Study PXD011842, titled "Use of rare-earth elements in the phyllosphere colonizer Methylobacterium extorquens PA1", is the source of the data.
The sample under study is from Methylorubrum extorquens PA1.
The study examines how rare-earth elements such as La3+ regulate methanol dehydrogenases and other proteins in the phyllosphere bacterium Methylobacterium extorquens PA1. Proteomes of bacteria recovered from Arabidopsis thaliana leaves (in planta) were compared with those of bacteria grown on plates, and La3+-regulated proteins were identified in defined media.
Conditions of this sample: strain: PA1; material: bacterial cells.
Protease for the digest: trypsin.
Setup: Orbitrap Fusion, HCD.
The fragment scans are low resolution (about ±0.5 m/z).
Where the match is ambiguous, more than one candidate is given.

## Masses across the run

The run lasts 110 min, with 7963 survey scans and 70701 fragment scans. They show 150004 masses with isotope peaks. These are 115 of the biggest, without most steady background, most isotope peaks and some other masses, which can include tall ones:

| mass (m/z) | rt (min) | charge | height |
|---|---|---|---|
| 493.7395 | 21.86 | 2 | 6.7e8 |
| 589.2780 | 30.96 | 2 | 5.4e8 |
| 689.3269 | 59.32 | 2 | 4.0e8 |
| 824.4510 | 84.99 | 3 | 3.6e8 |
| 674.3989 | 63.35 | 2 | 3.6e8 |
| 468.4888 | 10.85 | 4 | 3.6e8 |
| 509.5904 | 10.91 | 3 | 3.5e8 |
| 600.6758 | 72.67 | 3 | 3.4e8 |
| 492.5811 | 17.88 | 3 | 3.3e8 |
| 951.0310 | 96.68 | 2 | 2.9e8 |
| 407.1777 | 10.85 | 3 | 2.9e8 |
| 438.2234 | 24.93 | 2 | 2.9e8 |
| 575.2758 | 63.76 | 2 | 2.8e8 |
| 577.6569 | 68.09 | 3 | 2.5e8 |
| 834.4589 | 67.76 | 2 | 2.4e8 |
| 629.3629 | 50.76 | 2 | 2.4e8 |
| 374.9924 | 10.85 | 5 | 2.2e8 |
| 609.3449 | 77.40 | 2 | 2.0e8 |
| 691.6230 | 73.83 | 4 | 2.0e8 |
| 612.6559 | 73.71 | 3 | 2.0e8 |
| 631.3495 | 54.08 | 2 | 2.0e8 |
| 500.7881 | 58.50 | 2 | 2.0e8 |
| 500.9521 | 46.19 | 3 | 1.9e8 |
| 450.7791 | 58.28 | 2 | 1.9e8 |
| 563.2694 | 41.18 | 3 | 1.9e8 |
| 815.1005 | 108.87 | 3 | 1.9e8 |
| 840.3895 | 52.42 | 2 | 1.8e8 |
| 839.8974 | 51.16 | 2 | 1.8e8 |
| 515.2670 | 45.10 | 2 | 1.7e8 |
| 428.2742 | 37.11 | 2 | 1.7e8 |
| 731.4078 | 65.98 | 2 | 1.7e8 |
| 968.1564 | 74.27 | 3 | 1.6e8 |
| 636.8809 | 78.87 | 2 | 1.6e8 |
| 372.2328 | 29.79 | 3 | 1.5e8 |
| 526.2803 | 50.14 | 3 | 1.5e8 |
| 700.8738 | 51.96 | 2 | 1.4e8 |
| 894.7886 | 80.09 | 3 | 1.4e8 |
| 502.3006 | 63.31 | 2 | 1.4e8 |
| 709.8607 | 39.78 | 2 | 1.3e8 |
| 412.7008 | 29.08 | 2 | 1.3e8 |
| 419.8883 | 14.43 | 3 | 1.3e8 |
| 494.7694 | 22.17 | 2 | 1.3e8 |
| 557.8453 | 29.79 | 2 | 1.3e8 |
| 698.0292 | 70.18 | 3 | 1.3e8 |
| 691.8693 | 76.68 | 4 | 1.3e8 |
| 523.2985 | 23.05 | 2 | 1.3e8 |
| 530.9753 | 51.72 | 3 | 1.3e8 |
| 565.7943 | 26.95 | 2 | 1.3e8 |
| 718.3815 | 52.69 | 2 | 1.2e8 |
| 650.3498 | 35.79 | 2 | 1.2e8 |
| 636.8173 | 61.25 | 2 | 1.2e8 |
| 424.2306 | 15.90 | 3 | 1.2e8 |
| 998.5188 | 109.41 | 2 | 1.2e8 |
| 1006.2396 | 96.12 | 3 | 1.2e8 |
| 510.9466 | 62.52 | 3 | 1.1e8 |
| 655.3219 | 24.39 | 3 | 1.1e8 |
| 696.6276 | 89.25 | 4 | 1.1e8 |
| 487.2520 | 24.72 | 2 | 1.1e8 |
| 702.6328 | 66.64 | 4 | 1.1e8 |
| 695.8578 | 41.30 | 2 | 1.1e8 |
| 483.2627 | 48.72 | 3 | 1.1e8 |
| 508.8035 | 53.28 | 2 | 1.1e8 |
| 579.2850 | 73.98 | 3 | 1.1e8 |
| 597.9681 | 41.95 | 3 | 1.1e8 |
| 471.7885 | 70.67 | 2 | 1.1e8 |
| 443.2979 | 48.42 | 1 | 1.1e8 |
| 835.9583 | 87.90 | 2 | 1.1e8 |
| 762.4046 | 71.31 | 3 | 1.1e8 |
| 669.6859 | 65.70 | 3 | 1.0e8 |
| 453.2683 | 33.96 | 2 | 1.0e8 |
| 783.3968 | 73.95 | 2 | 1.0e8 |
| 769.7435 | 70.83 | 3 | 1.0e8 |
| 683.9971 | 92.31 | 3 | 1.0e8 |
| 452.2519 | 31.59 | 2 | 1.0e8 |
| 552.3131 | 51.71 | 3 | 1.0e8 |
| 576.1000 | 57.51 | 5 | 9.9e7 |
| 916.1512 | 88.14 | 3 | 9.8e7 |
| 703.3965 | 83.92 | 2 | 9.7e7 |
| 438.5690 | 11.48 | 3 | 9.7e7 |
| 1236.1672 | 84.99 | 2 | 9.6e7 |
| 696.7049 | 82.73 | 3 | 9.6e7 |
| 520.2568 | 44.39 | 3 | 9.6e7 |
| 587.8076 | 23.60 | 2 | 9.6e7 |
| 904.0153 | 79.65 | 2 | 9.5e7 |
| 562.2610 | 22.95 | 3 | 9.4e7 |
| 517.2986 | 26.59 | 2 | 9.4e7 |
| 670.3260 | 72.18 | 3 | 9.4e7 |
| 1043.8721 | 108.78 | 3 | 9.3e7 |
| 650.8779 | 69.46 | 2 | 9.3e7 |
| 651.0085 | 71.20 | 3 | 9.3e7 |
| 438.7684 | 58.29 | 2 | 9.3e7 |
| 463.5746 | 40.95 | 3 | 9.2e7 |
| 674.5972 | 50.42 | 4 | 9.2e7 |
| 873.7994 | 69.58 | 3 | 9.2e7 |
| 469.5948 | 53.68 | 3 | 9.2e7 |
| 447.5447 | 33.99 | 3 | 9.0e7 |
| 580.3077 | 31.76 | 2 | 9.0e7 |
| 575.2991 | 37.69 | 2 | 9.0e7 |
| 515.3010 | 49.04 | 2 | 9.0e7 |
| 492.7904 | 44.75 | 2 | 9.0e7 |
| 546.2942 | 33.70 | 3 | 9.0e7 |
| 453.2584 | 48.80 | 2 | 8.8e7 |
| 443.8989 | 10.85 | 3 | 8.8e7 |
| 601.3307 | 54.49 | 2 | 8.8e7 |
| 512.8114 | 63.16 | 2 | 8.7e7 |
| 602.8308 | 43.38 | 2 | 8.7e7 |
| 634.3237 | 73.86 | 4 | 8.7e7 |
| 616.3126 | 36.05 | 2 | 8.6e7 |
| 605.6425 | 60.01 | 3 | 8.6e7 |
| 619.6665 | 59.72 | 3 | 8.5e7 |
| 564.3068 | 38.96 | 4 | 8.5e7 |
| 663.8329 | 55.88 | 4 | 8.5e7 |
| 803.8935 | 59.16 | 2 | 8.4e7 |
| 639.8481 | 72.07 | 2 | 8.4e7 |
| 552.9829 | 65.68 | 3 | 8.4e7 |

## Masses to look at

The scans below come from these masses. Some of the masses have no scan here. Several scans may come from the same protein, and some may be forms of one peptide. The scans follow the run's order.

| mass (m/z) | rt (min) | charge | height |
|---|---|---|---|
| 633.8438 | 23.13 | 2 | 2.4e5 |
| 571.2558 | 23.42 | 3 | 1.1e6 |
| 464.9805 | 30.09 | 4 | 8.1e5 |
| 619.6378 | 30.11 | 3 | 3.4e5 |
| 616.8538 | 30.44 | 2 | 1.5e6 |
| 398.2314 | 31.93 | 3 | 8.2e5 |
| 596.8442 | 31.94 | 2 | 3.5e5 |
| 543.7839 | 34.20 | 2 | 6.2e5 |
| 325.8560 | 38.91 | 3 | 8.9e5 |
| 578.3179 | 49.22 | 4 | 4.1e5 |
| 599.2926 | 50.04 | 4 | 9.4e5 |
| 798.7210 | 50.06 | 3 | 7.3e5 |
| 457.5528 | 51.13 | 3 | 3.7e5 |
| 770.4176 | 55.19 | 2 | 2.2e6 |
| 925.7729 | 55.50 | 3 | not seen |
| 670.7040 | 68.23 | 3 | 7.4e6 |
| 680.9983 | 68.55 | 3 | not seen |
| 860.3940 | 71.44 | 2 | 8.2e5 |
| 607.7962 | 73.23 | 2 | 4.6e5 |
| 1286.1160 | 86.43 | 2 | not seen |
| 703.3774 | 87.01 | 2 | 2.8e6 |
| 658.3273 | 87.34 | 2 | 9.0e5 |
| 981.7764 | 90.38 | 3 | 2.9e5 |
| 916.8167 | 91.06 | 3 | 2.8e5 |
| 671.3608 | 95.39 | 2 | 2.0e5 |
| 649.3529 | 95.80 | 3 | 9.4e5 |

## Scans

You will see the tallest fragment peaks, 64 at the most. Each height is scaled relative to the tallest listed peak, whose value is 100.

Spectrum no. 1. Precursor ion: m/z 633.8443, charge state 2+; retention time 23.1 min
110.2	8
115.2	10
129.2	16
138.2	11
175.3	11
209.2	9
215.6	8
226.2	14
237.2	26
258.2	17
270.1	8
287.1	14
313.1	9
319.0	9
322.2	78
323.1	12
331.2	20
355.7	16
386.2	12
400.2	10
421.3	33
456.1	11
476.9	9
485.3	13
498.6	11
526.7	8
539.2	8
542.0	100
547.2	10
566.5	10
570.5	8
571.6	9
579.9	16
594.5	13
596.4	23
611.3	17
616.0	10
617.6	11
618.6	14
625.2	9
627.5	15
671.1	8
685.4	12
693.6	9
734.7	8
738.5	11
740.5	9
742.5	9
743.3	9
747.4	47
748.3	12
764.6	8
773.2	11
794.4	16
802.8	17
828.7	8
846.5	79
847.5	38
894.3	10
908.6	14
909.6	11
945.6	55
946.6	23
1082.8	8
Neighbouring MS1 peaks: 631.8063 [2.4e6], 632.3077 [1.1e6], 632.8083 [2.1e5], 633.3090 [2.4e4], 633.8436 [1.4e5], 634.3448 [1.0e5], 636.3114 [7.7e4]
Annotated peaks:
y1 +R 175.3
y3 +GS 319.0
y6 +TTP 618.6
y7 +E 747.4
y8 +V 846.5
y9 +V 945.6
y10 +H 1082.8
y10^2+ 542.0
b3 +ALH 322.2
b4 +V 421.3
p-H2O^2+ 625.2
imm(H) 110.2
y7 13C 748.3
y8 13C 847.5
y9 13C 946.6
Assignment: ALHVVETTPGSR
Confidence: firm, 99%
Could also be: none

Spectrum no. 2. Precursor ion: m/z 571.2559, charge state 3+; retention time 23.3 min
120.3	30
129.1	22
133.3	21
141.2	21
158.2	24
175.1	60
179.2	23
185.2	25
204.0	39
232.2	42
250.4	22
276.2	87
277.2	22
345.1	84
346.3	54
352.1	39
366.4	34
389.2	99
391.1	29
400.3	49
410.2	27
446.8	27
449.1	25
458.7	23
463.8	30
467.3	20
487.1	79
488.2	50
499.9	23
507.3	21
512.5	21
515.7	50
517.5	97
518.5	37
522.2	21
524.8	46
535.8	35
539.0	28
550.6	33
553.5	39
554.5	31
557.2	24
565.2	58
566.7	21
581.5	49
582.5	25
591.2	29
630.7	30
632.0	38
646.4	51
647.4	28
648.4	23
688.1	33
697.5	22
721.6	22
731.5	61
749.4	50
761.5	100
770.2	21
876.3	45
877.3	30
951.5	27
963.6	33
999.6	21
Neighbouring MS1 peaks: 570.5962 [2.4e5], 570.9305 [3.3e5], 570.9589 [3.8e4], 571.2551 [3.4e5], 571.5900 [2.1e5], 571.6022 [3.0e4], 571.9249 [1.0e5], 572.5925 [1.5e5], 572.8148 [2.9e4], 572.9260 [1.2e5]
Annotated peaks:
y1 +R 175.1
y2 +T 276.2
y3 +I 389.2
y4 +Q 517.5
y5 +E 646.4
y6 +D 761.5
y7 +D 876.3
y8 +S 963.6
b5 591.2
b7 +GT 749.4
b9 +SD 951.5
b9-H2O^2+ 467.3
a3 391.1
p-H2O^3+ 565.2
y4 13C 518.5
y7 13C 877.3
Assignment: FRDGDGTSDDEQITR
Confidence: firm, 99%
Could also be: none

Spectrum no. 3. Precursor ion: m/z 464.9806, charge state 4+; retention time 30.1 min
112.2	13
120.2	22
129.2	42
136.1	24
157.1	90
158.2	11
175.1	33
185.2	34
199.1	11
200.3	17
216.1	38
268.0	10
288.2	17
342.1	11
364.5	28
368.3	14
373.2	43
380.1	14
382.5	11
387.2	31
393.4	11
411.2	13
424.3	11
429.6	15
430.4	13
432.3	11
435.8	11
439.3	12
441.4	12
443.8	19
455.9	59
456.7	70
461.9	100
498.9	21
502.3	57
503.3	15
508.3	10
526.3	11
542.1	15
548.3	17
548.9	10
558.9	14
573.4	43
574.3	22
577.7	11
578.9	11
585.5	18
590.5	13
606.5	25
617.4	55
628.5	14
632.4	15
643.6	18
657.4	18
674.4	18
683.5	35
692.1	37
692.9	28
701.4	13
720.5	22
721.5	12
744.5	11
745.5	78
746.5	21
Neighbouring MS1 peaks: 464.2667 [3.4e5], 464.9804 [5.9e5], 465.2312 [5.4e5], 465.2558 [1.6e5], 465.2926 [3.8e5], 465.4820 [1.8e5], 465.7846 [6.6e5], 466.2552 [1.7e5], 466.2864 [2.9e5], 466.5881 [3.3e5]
Annotated peaks:
y1 +R 175.1
y2 +I 288.2
y3 +V 387.2
y4 +D 502.3
y5 +A 573.4
y6 +F 720.5
y9^2+ +HGT 508.3
y11^2+ +NR 643.6
y12^2+ +P 692.1
y12^3+ 461.9
b2 +SQ 216.1
y1-H2O 157.1
b2-NH3 199.1
imm(F) 120.2
y4 13C 503.3
y5 13C 574.3
y6 13C 721.5
Assignment: SQSGDPNRHGTFADVIR
Confidence: firm, 99%
Could also be: none

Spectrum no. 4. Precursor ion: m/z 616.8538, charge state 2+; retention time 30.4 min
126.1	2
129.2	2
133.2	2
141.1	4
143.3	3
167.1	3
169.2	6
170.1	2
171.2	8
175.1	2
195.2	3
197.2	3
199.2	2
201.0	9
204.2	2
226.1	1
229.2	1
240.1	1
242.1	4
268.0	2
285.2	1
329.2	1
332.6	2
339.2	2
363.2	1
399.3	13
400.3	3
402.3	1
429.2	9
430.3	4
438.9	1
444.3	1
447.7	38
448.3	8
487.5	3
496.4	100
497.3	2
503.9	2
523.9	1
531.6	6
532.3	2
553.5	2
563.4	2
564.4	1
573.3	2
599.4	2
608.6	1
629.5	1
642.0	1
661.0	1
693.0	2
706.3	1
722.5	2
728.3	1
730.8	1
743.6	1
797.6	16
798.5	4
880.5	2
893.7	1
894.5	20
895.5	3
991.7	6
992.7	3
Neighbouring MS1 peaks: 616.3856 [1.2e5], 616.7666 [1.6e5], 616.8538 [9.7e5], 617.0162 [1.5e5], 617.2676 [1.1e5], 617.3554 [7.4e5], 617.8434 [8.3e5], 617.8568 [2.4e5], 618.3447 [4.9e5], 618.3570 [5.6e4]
Annotated peaks:
y2 +GK 204.2
y4 +PQ 429.2
y8 797.6
y8^2+ 399.3
y9 +P 894.5
y9^2+ 447.7
y10 +P 991.7
y10^2+ 496.4
b2 +VA 171.2
b3 +A 242.1
a2 143.3
y8 13C 798.5
y9 13C 895.5
y10 13C 992.7
Assignment: VAAPPPATVPQGK
Confidence: firm, 99%
Could also be: none

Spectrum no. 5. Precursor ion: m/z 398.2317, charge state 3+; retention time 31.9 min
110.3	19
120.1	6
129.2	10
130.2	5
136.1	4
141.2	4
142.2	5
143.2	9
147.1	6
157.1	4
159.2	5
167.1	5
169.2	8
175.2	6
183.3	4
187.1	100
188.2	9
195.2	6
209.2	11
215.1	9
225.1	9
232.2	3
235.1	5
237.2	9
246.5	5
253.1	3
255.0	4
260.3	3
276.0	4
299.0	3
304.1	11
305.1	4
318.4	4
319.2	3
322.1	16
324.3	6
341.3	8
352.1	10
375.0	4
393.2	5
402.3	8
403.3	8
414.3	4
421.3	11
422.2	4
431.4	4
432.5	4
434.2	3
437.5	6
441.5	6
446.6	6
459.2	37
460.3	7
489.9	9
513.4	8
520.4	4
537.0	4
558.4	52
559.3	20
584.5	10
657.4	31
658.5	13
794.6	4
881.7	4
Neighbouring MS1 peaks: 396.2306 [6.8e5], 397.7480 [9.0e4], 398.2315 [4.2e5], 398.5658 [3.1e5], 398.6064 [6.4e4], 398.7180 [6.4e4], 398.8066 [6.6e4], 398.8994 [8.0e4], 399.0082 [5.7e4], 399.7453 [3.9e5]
Annotated peaks:
y1 +R 175.2
y2 +G 232.2
y4 +GI 402.3
y5 +G 459.2
y6 +V 558.4
y7 +V 657.4
y10^2+ +PSH 489.9
b2 +TL 215.1
b6^2+ 318.4
y1-H2O 157.1
a2 187.1
y5 13C 460.3
y6 13C 559.3
y7 13C 658.5
Assignment: TLPSHVVGGIGR
Confidence: firm, 99%
Could also be: none

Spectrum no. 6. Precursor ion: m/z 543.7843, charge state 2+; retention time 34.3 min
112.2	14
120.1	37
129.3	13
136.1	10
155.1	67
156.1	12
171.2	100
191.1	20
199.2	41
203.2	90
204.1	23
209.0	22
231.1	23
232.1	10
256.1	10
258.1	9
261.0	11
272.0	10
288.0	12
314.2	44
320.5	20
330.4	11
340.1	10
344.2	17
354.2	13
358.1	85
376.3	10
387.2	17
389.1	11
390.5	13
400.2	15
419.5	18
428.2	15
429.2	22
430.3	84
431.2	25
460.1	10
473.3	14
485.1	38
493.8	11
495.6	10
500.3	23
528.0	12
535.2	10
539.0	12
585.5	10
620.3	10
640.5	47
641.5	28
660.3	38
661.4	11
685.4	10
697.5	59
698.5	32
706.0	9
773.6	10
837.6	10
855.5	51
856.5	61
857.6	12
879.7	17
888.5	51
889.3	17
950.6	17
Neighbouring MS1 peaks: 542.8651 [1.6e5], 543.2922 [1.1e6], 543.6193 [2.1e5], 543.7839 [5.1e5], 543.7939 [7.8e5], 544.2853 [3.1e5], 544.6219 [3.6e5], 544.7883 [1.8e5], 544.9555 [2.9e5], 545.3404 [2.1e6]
Annotated peaks:
y3 +GGK 261.0
y4 +P 358.1
y5 +A 429.2
y6 +A 500.3
y7 +C[Carbamidomethyl] 660.3
y9 +DL 888.5
b2 +VV 199.2
b3 +D 314.2
y4-H2O 340.1
a2 171.2
y7 13C 661.4
y9 13C 889.3
Assignment: VVDLC[Carbamidomethyl]AAPGGK
Confidence: firm, 99%
Could also be: none

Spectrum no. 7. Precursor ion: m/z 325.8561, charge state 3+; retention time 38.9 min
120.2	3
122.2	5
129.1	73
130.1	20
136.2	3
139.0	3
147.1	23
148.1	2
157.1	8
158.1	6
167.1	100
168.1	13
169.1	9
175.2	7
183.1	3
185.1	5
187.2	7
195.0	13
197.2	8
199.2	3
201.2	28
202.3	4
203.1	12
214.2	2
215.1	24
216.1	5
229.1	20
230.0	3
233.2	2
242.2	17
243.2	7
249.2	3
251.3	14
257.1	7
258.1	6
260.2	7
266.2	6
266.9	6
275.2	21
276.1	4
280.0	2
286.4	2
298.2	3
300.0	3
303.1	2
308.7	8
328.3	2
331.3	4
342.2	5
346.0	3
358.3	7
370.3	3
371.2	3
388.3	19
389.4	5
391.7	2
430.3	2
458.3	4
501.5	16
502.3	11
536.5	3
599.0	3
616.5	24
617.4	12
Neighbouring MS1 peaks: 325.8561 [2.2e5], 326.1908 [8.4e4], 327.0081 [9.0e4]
Annotated peaks:
y1 +K 147.1
y2 +K 275.2
y3 +L 388.3
y4 +L 501.5
y4^2+ 251.3
y5 +D 616.5
y5^2+ 308.7
y1-H2O 129.1
y3-H2O 370.3
y3 13C 389.4
y5 13C 617.4
Assignment: EMVDLLKK
Confidence: firm, 99%
Could also be: none

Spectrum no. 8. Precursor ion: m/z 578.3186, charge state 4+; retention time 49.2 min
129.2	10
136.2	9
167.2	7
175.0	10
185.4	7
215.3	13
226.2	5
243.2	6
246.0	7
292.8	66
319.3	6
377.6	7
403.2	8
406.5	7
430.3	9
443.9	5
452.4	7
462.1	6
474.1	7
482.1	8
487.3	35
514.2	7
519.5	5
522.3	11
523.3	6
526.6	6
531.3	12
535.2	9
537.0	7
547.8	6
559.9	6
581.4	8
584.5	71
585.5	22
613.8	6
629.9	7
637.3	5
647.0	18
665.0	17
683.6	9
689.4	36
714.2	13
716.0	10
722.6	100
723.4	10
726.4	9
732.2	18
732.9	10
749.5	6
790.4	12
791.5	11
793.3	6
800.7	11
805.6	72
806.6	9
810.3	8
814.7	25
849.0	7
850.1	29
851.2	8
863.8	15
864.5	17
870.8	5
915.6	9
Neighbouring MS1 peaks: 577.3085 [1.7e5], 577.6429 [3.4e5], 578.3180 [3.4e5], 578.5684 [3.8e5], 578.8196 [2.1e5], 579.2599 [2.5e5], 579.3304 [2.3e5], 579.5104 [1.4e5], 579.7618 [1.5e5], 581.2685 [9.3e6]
Annotated peaks:
y1 +R 175.0
y2 +A 246.0
y4 +LA 430.3
y5 +G 487.3
y6 +P 584.5
y6^2+ 292.8
y12^2+ 613.8
y17^2+ 915.6
b6 637.3
b6^2+ 319.3
b7 +R 793.3
b12^2+ 665.0
b13^2+ +D 722.6
b13^3+ 482.1
b15^2+ +PS 814.7
b16^2+ +V 863.8
b20^3+ 689.4
b15-H2O^2+ 805.6
y6 13C 585.5
Assignment: APTPNRRPPPPFDPSVPGLAAR
Confidence: firm, 99%
Could also be: none

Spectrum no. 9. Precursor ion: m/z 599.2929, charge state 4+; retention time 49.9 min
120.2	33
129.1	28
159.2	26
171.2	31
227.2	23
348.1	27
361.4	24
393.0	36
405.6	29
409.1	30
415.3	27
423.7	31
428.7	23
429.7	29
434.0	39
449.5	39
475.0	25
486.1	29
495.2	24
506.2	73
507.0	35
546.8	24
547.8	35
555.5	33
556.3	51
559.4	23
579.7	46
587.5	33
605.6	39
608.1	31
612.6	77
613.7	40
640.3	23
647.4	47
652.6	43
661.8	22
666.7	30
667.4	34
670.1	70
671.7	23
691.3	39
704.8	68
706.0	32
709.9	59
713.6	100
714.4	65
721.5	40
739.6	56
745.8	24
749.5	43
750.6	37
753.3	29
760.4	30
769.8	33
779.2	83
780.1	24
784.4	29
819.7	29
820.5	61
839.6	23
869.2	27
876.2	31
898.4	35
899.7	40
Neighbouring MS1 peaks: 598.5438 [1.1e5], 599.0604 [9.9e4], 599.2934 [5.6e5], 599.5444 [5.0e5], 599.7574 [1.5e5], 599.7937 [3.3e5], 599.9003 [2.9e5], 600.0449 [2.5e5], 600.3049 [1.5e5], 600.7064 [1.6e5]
Annotated peaks:
y6 647.4
y7 +H 784.4
y8 +N 898.4
y11^2+ +LVI 612.6
y12^2+ +D 670.1
y13^2+ +S 713.6
y14^2+ +M 779.2
b7 652.6
b8 +S 739.6
y15-H2O^2+ 819.7
Assignment: AAESHGVSVMSDLVINHTADNAR
Confidence: firm, 99%
Could also be: none

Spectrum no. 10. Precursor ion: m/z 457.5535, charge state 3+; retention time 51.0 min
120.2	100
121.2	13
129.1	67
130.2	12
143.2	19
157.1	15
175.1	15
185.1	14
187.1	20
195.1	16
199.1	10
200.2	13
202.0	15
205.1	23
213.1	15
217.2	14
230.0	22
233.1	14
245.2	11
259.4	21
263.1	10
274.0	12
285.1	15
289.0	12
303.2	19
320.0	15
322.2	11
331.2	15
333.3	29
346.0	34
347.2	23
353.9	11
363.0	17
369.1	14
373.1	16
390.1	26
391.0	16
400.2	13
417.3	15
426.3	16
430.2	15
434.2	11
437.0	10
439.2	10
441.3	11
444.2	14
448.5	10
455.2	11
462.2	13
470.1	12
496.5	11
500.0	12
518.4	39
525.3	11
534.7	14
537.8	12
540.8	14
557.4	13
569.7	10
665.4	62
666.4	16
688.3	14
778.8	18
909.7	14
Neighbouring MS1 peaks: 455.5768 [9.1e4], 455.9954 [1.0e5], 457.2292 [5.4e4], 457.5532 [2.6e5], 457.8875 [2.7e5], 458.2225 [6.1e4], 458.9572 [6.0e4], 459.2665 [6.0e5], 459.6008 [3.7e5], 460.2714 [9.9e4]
Annotated peaks:
y3 +AKK 346.0
y5 +GD 518.4
y6 +F 665.4
y6^2+ 333.3
y7^2+ +L 390.1
y8 +M 909.7
b2 +DN 230.0
b3 +T 331.2
b4 +M 462.2
b6^2+ +ML 353.9
y1-H2O 129.1
b2-NH3 213.1
a3 303.2
b4-H2O or y4-NH3 444.2
imm(F) 120.2
y6 13C 666.4
Assignment: DNTMMLFGDAKK
Confidence: firm, 99%
Could also be: none

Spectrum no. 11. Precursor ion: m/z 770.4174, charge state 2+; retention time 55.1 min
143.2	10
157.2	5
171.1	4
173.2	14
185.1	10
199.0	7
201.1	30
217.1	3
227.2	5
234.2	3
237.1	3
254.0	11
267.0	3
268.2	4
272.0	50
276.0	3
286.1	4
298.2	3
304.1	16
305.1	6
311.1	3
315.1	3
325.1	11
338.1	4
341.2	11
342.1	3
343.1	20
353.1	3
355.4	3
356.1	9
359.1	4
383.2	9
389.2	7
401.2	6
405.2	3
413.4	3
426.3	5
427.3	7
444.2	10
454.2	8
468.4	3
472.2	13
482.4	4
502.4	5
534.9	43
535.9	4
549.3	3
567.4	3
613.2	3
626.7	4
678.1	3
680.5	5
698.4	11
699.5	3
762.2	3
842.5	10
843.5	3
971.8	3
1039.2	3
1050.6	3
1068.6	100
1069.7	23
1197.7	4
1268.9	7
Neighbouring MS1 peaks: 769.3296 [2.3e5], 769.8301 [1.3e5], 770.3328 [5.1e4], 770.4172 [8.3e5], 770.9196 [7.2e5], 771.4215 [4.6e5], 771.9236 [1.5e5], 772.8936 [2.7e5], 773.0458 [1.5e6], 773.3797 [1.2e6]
Annotated peaks:
y2 +EK 276.0
y3 +L 389.2
y4 +I 502.4
y10 1068.6
y10^2+ 534.9
y11 +E 1197.7
y12 +A 1268.9
b2 +SL 201.1
b3 +A 272.0
b4 +A 343.1
b5 +E 472.2
y10-H2O 1050.6
b3-H2O 254.0
b4-H2O 325.1
b5-H2O 454.2
a2 173.2
a4 315.1
a5 444.2
y6 or b7 698.4
y8 or b9 842.5
y10 13C 1069.7
Assignment: SLAAEPEGSPVILEK
Confidence: firm, 99%
Could also be: none

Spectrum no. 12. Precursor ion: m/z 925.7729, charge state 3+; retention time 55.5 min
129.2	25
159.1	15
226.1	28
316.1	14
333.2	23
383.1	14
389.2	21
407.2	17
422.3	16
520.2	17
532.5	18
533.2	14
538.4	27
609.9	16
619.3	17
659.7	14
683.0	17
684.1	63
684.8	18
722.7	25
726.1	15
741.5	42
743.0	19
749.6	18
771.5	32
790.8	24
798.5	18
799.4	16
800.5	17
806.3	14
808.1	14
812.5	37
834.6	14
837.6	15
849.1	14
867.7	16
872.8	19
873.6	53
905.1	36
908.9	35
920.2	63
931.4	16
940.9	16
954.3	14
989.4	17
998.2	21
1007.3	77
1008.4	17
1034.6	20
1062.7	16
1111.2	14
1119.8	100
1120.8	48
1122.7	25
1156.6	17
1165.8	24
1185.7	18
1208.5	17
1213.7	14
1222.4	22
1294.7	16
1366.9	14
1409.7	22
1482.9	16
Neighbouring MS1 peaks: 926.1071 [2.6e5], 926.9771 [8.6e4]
Annotated peaks: no ion series assigned
Assignment: no confident match

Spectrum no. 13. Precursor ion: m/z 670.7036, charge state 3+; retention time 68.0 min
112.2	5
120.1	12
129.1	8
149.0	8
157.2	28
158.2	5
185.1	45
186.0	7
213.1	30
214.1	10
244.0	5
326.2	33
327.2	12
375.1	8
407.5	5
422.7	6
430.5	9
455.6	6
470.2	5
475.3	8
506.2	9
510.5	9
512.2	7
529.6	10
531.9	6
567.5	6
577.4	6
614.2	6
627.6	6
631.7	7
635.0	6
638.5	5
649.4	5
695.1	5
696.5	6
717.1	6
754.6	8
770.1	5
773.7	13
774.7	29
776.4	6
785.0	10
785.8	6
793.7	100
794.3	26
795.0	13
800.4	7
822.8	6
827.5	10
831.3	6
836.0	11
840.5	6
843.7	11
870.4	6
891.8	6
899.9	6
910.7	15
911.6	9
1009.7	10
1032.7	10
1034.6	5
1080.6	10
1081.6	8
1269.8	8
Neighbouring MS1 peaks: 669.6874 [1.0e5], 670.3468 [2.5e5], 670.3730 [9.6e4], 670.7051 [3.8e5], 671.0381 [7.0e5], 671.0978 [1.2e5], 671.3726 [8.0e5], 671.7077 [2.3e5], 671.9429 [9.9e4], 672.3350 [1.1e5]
Annotated peaks:
y4 512.2
y9 1009.7
y10 +A 1080.6
y12^2+ +GM 635.0
y15^2+ +PGY 793.7
y15^3+ 529.6
b2 +VI 213.1
b3 +I 326.2
y1-H2O 157.2
y10-H2O^2+ 531.9
b12-H2O^2+ 577.4
a2 185.1
y10 13C 1081.6
Assignment: VIIVPGYGMAVAQAQHSLR
Confidence: firm, 99%
Could also be: none

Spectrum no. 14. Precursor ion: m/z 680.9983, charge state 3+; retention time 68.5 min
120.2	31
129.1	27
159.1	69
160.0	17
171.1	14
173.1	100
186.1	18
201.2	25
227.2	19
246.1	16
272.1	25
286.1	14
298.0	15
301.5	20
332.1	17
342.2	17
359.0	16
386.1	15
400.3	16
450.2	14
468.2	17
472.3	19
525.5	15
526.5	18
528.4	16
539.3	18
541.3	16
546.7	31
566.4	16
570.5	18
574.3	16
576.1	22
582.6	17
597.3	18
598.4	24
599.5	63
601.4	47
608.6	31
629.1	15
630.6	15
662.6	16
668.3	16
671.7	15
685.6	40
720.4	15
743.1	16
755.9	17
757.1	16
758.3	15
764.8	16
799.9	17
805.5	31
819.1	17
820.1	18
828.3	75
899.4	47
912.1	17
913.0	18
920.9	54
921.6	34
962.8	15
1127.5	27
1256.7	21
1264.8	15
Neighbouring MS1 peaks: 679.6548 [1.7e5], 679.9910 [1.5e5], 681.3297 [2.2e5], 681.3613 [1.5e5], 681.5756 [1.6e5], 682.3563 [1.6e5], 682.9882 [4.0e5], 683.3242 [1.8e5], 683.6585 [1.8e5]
Annotated peaks:
y2 +AR 246.1
y5 +SEH 599.5
y7 +YH 899.4
y9 +LD 1127.5
y10 +E 1256.7
y10^2+ 629.1
y11^2+ +I 685.6
y14^2+ +GDL 828.3
y15^2+ +W 920.9
b2 +TV 201.2
b5-H2O 541.3
a2 173.1
imm(W) 159.1
Assignment: TVWGDLIELDYHSEHAR
Confidence: firm, 99%
Could also be: none

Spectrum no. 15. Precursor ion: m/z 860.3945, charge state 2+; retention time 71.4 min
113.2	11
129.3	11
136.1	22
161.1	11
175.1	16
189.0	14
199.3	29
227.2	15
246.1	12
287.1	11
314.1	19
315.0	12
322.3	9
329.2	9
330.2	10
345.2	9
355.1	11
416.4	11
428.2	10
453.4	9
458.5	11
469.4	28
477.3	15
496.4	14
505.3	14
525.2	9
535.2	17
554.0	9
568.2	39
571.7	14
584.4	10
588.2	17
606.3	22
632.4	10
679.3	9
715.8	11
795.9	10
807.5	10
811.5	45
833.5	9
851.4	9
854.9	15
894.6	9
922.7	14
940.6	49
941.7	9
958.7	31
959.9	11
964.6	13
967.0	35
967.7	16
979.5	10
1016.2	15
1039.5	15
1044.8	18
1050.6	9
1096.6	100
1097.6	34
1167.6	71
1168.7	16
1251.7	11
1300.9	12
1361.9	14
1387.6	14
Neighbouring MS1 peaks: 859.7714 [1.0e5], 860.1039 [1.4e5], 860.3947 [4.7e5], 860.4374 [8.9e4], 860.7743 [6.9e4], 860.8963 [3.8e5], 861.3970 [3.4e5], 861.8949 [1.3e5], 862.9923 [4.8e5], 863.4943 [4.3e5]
Annotated peaks:
y1 +R 175.1
y2 +F 322.3
y3 +F 469.4
y4 +V 568.2
y6 +NE 811.5
y7 +E 940.6
y8 +V 1039.5
y9 +G 1096.6
y10 +A 1167.6
y10^2+ 584.4
y12 +GY 1387.6
b2 +GM 189.0
b3 +G 246.1
b13 1251.7
b6-H2O 535.2
b7-H2O 606.3
a2 161.1
a6 525.2
p-H2O^2+ 851.4
imm(Y) 136.1
y7 13C 941.7
y9 13C 1097.6
y10 13C 1168.7
Assignment: GMGSGYAGVENEVFFR
Confidence: firm, 99%
Could also be: none

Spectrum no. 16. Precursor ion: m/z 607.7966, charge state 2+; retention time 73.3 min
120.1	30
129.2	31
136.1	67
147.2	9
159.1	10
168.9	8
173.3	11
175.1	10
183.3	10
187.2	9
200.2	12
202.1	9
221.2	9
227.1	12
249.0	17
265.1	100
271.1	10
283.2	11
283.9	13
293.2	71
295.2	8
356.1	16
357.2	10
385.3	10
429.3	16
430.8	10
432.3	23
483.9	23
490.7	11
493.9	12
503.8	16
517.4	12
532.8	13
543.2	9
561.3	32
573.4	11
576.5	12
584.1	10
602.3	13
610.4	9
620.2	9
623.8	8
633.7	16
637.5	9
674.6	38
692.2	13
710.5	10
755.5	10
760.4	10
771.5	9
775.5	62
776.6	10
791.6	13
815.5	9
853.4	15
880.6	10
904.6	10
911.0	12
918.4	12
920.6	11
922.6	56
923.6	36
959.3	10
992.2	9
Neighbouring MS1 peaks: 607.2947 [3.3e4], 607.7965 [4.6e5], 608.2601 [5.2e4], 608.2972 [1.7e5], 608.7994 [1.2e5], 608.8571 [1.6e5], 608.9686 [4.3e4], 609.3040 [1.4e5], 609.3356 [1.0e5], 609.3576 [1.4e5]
Annotated peaks:
y1 +R 175.1
y3 +AW 432.3
y4 +E 561.3
y5 +I 674.6
y6 +T 775.5
y7 +F 922.6
b2 +YE 293.2
y7-H2O 904.6
a2 265.1
imm(F) 120.1
imm(W) 159.1
y6 13C 776.6
y7 13C 923.6
Assignment: YEFTIEAWR
Confidence: firm, 99%
Could also be: none

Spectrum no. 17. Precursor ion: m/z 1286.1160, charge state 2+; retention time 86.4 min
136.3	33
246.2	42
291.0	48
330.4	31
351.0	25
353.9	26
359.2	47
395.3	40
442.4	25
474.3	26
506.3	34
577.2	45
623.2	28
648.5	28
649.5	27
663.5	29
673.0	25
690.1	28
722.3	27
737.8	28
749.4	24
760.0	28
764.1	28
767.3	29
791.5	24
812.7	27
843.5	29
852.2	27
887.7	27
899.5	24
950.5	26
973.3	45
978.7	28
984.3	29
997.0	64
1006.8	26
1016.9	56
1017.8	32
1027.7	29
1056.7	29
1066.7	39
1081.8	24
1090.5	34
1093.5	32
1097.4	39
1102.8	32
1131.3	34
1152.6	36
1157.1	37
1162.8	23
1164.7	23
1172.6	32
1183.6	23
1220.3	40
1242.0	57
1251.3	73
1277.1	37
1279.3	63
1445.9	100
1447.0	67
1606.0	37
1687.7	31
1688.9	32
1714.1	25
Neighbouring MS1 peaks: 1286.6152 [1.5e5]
Annotated peaks:
y2 +AR 246.2
y3 +L 359.2
y4 +F 506.3
y5 +A 577.2
y6 +A 648.5
y11 1090.5
y14 +PEE 1445.9
y16 +LE 1687.7
p-H2O^2+ 1277.1
imm(Y) 136.3
y14 13C 1447.0
y16 13C 1688.9
Assignment: LVYC[Carbamidomethyl]TC[Carbamidomethyl]SLEPEEGSAQVAAFLAR
Confidence: good, 90%
Could also be: none

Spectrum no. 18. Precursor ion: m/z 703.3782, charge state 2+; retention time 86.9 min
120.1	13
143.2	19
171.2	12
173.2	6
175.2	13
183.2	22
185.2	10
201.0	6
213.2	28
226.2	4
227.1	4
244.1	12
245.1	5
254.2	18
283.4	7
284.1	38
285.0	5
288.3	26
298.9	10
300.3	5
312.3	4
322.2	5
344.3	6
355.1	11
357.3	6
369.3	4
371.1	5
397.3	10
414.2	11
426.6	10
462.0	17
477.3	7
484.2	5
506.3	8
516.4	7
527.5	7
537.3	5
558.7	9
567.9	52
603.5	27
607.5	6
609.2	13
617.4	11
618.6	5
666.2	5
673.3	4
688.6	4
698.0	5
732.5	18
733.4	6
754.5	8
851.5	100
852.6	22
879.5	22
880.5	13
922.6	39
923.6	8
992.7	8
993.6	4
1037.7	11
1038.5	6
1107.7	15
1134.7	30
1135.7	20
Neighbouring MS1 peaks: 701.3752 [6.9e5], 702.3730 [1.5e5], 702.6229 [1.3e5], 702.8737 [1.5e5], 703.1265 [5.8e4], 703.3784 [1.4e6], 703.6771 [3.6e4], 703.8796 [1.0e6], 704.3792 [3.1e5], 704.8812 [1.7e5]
Annotated peaks:
y1 +R 175.2
y2 +F 322.2
y4 +AL 506.3
y5 +T 607.5
y6 +F 754.5
y7 +P 851.5
y7^2+ 426.6
y8 +A 922.6
y8^2+ 462.0
y9 +D 1037.7
y10 +P 1134.7
y10^2+ 567.9
y11^2+ +A 603.5
b4 369.3
b5 +D 484.2
b2-H2O 183.2
b3-H2O 254.2
b6-H2O 537.3
a2 173.2
a3 244.1
imm(F) 120.1
y7 13C 852.6
y8 13C 923.6
y9 13C 1038.5
y10 13C 1135.7
Assignment: LSAPDAPFTALFR
Confidence: firm, 99%
Could also be: none

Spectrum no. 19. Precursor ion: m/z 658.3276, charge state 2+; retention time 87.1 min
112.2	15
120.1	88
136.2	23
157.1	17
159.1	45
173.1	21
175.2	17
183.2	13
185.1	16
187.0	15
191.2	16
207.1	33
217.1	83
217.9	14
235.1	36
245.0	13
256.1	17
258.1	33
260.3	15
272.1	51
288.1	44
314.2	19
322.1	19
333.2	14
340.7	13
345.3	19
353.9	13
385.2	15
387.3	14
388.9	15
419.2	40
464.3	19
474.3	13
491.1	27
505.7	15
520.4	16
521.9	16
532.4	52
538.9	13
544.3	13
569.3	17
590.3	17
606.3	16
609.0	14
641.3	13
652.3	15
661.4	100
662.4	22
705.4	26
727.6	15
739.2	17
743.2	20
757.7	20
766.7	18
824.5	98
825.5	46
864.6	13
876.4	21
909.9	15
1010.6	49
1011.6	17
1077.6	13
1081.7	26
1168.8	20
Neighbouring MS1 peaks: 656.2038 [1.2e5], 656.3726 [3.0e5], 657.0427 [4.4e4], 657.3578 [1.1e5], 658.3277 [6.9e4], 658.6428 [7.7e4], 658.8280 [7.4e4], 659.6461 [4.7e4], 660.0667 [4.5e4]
Annotated peaks:
y1 +R 175.2
y2 +P 272.1
y3 +F 419.2
y4 +I 532.4
y5 +E 661.4
y6 +Y 824.5
y7 +W 1010.6
y8 +A 1081.7
y9 +S 1168.8
b2 +FS 235.1
y1-H2O 157.1
b2-H2O 217.1
b3-H2O 288.1
b4-H2O 474.3
a2 207.1
a4 464.3
imm(Y) 136.2
imm(W) 159.1
y5 13C 662.4
y6 13C 825.5
y7 13C 1011.6
Assignment: FSAWYEIFPR
Confidence: firm, 99%
Could also be: none

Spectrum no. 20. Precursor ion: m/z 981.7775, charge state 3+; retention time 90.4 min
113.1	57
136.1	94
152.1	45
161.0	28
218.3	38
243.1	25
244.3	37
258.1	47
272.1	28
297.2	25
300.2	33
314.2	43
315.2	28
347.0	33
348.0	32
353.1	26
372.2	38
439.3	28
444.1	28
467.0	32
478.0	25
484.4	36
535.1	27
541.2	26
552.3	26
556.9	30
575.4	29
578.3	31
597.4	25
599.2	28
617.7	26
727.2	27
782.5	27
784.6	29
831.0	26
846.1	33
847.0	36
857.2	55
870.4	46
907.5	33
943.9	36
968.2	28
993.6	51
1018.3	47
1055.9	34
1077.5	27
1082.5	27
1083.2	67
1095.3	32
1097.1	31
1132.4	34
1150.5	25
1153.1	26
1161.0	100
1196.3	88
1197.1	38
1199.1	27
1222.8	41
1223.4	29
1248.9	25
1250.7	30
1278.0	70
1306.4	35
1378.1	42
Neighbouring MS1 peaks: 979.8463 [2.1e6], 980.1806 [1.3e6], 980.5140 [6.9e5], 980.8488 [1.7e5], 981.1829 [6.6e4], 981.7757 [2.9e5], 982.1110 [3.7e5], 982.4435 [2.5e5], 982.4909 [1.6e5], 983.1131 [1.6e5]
Annotated peaks:
y2 +AK 218.3
y14^2+ 847.0
y17^2+ +NEV 1018.3
y19^2+ +VE 1132.4
y20^2+ +G 1161.0
y21^2+ +A 1196.3
y25^2+ 1378.1
b6-H2O 535.1
a2 161.0
y18^2+ or b20^2+ 1082.5
y22^2+ or b23^2+ 1278.0
y23^2+ or b24^2+ 1306.4
imm(Y) 136.1
Assignment: GMGSGYAGVENEVFFRDNTMMLFGDAK
Confidence: good, 90%
Could also be: none

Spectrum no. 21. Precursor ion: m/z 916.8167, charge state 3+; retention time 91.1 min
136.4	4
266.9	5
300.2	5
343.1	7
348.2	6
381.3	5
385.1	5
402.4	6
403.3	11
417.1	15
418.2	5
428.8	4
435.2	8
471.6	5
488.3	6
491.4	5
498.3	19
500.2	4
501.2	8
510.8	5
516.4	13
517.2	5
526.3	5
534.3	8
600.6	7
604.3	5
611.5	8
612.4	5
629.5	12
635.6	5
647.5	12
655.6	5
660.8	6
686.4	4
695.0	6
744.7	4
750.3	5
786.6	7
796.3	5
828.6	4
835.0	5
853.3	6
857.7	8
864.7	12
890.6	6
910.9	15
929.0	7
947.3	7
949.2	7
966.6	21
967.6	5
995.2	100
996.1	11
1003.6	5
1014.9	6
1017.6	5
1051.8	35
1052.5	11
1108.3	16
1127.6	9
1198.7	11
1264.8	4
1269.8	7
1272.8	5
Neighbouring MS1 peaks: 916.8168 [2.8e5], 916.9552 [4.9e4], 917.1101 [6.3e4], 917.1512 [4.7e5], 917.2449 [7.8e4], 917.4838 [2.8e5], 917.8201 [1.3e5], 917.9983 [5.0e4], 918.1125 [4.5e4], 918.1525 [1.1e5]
Annotated peaks:
y7 828.6
y11 1127.6
y12 +A 1198.7
y13 +A 1269.8
y19^2+ 864.7
y21^2+ +GF 966.6
y22^2+ +G 995.2
y23^2+ +L 1051.8
y24^2+ +I 1108.3
b3 +SFI 348.2
b4 +S 435.2
b5 +V 534.3
b6 +I 647.5
b4-H2O 417.1
b5-H2O 516.4
b6-H2O 629.5
b10-H2O 1003.6
p-H2O^3+ 910.9
b4-H2O 13C 418.2
Assignment: SFISVILGGFGGDSAAAAGGGQVETRPVK
Confidence: firm, 99%
Could also be: none

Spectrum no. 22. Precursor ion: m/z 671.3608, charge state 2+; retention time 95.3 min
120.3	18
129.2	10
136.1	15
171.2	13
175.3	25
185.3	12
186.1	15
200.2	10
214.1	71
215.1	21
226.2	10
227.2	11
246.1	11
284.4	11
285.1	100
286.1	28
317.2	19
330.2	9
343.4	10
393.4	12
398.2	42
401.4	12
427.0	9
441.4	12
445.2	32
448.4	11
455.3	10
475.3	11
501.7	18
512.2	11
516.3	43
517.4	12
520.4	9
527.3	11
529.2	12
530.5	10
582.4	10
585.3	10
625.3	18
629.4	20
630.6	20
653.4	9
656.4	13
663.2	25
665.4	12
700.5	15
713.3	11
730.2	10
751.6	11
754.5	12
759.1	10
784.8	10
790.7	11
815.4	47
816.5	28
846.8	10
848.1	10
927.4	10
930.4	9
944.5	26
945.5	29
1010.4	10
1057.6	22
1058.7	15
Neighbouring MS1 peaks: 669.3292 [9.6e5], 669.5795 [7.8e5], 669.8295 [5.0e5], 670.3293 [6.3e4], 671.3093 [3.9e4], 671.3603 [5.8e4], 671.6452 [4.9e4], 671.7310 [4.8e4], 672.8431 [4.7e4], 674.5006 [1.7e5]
Annotated peaks:
y1 +R 175.3
y2 +A 246.1
y3 +A 317.2
y4 +Q 445.2
y5 +A 516.3
y6 +L 629.4
y7 +A 700.5
y8 +D 815.4
y9 +E 944.5
y10 +L 1057.6
b2 +[Carbamyl]-GL 214.1
b3 +A 285.1
b4 +L 398.2
b5 +E 527.3
b7 +DA 713.3
y9-NH3 927.4
a2 186.1
y5 13C 517.4
y8 13C 816.5
y10 13C 1058.7
Assignment: [Carbamyl]-GLALEDALAQAAR
Confidence: good, 90%
Could also be: none

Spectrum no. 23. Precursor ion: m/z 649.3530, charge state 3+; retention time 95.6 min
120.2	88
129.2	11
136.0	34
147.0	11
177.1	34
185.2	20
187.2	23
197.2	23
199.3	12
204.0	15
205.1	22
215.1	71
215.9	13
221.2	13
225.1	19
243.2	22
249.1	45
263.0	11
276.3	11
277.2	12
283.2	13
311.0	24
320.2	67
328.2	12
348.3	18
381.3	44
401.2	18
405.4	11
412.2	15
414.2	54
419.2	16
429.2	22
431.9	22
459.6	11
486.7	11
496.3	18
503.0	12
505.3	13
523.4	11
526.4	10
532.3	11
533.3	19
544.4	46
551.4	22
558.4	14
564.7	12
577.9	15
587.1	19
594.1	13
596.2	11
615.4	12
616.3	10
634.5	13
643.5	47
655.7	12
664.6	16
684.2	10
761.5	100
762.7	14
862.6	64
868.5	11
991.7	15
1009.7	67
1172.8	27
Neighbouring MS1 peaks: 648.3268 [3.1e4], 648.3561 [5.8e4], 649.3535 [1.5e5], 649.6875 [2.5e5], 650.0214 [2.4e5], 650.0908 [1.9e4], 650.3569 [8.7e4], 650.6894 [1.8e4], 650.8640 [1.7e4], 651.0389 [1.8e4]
Annotated peaks:
y1 +K 147.0
y2 +G 204.0
y4 +PI 414.2
y5 +H 551.4
y5^2+ 276.3
y7 +PI 761.5
y7^2+ 381.3
y8 +T 862.6
y8^2+ 431.9
y9 +F 1009.7
y9^2+ 505.3
y10 +Y 1172.8
y10^2+ 587.1
b2 +EL 243.2
y1-H2O 129.2
y2-NH3 187.2
y9-H2O 991.7
y11-H2O^2+ 634.5
b4-H2O 429.2
a2 215.1
imm(F) 120.2
imm(Y) 136.0
y7 13C 762.7
Assignment: ELGFDVLYFTPIHPIGK
Confidence: firm, 99%
Could also be: none

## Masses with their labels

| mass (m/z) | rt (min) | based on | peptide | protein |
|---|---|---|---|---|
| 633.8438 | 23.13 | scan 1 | ALHVVETTPGSR | glgE |
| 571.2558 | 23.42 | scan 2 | FRDGDGTSDDEQITR | glgE |
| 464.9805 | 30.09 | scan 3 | SQSGDPNRHGTFADVIR | glgE |
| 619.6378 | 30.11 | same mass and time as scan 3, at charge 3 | SQSGDPNRHGTFADVIR | glgE |
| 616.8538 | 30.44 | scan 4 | VAAPPPATVPQGK | glgE |
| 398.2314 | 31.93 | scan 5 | TLPSHVVGGIGR | RsmB/NOP family class I SAM-dependent RNA methyltransferase (A0AAX3WGC5) |
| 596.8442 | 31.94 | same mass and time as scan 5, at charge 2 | TLPSHVVGGIGR | RsmB/NOP family class I SAM-dependent RNA methyltransferase (A0AAX3WGC5) |
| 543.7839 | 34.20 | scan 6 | VVDLC[Carbamidomethyl]AAPGGK | RsmB/NOP family class I SAM-dependent RNA methyltransferase (A0AAX3WGC5) |
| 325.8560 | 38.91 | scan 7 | EMVDLLKK | pntB |
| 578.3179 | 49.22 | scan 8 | APTPNRRPPPPFDPSVPGLAAR | RsmB/NOP family class I SAM-dependent RNA methyltransferase (A0AAX3WGC5) |
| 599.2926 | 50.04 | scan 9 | AAESHGVSVMSDLVINHTADNAR | glgE |
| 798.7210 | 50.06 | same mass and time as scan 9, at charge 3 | AAESHGVSVMSDLVINHTADNAR | glgE |
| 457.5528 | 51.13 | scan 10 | DNTMMLFGDAKK | pntB |
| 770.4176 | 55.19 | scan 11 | SLAAEPEGSPVILEK | glgE |
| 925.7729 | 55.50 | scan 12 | unassigned | - |
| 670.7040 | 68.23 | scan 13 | VIIVPGYGMAVAQAQHSLR | pntB |
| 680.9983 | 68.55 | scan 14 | TVWGDLIELDYHSEHAR | glgE |
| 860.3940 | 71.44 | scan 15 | GMGSGYAGVENEVFFR | pntB |
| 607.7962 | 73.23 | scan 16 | YEFTIEAWR | glgE |
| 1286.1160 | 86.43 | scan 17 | LVYC[Carbamidomethyl]TC[Carbamidomethyl]SLEPEEGSAQVAAFLAR | RsmB/NOP family class I SAM-dependent RNA methyltransferase (A0AAX3WGC5) |
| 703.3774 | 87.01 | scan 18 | LSAPDAPFTALFR | glgE |
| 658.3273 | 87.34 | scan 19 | FSAWYEIFPR | glgE |
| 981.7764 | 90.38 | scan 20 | GMGSGYAGVENEVFFRDNTMMLFGDAK | pntB |
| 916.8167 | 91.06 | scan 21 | SFISVILGGFGGDSAAAAGGGQVETRPVK | pntB |
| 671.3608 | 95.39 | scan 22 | [Carbamyl]-GLALEDALAQAAR | RsmB/NOP family class I SAM-dependent RNA methyltransferase (A0AAX3WGC5) |
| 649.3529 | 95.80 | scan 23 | ELGFDVLYFTPIHPIGK | glgE |

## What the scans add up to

- Scans 1, 2, 3, 4, 9, 11, 14, 16, 18, 19 and 23: 11 peptides of Alpha-1,4-glucan:maltose-1-phosphate maltosyltransferase (glgE, B7KQL4, Methylorubrum extorquens). These scans cover residues 90-104, 108-130, 162-178, 333-344, 378-390, 467-479, 559-567, 619-633, 670-696 and 703-719 of its 1124 residues.
- Scans 5, 6, 8, 17 and 22: 5 peptides of RsmB/NOP family class I SAM-dependent RNA methyltransferase (KEC54_03030, A0AAX3WGC5, Methylorubrum extorquens). These scans cover residues 2-23, 39-51, 261-271, 376-398 and 427-438 of its 454 residues.
- Scans 7, 10, 13, 15, 20 and 21: 6 peptides of NAD(P) transhydrogenase subunit beta (pntB, A0A1S1P869, Methylorubrum extorquens). These scans cover residues 268-296, 313-339 and 430-457 of its 466 residues.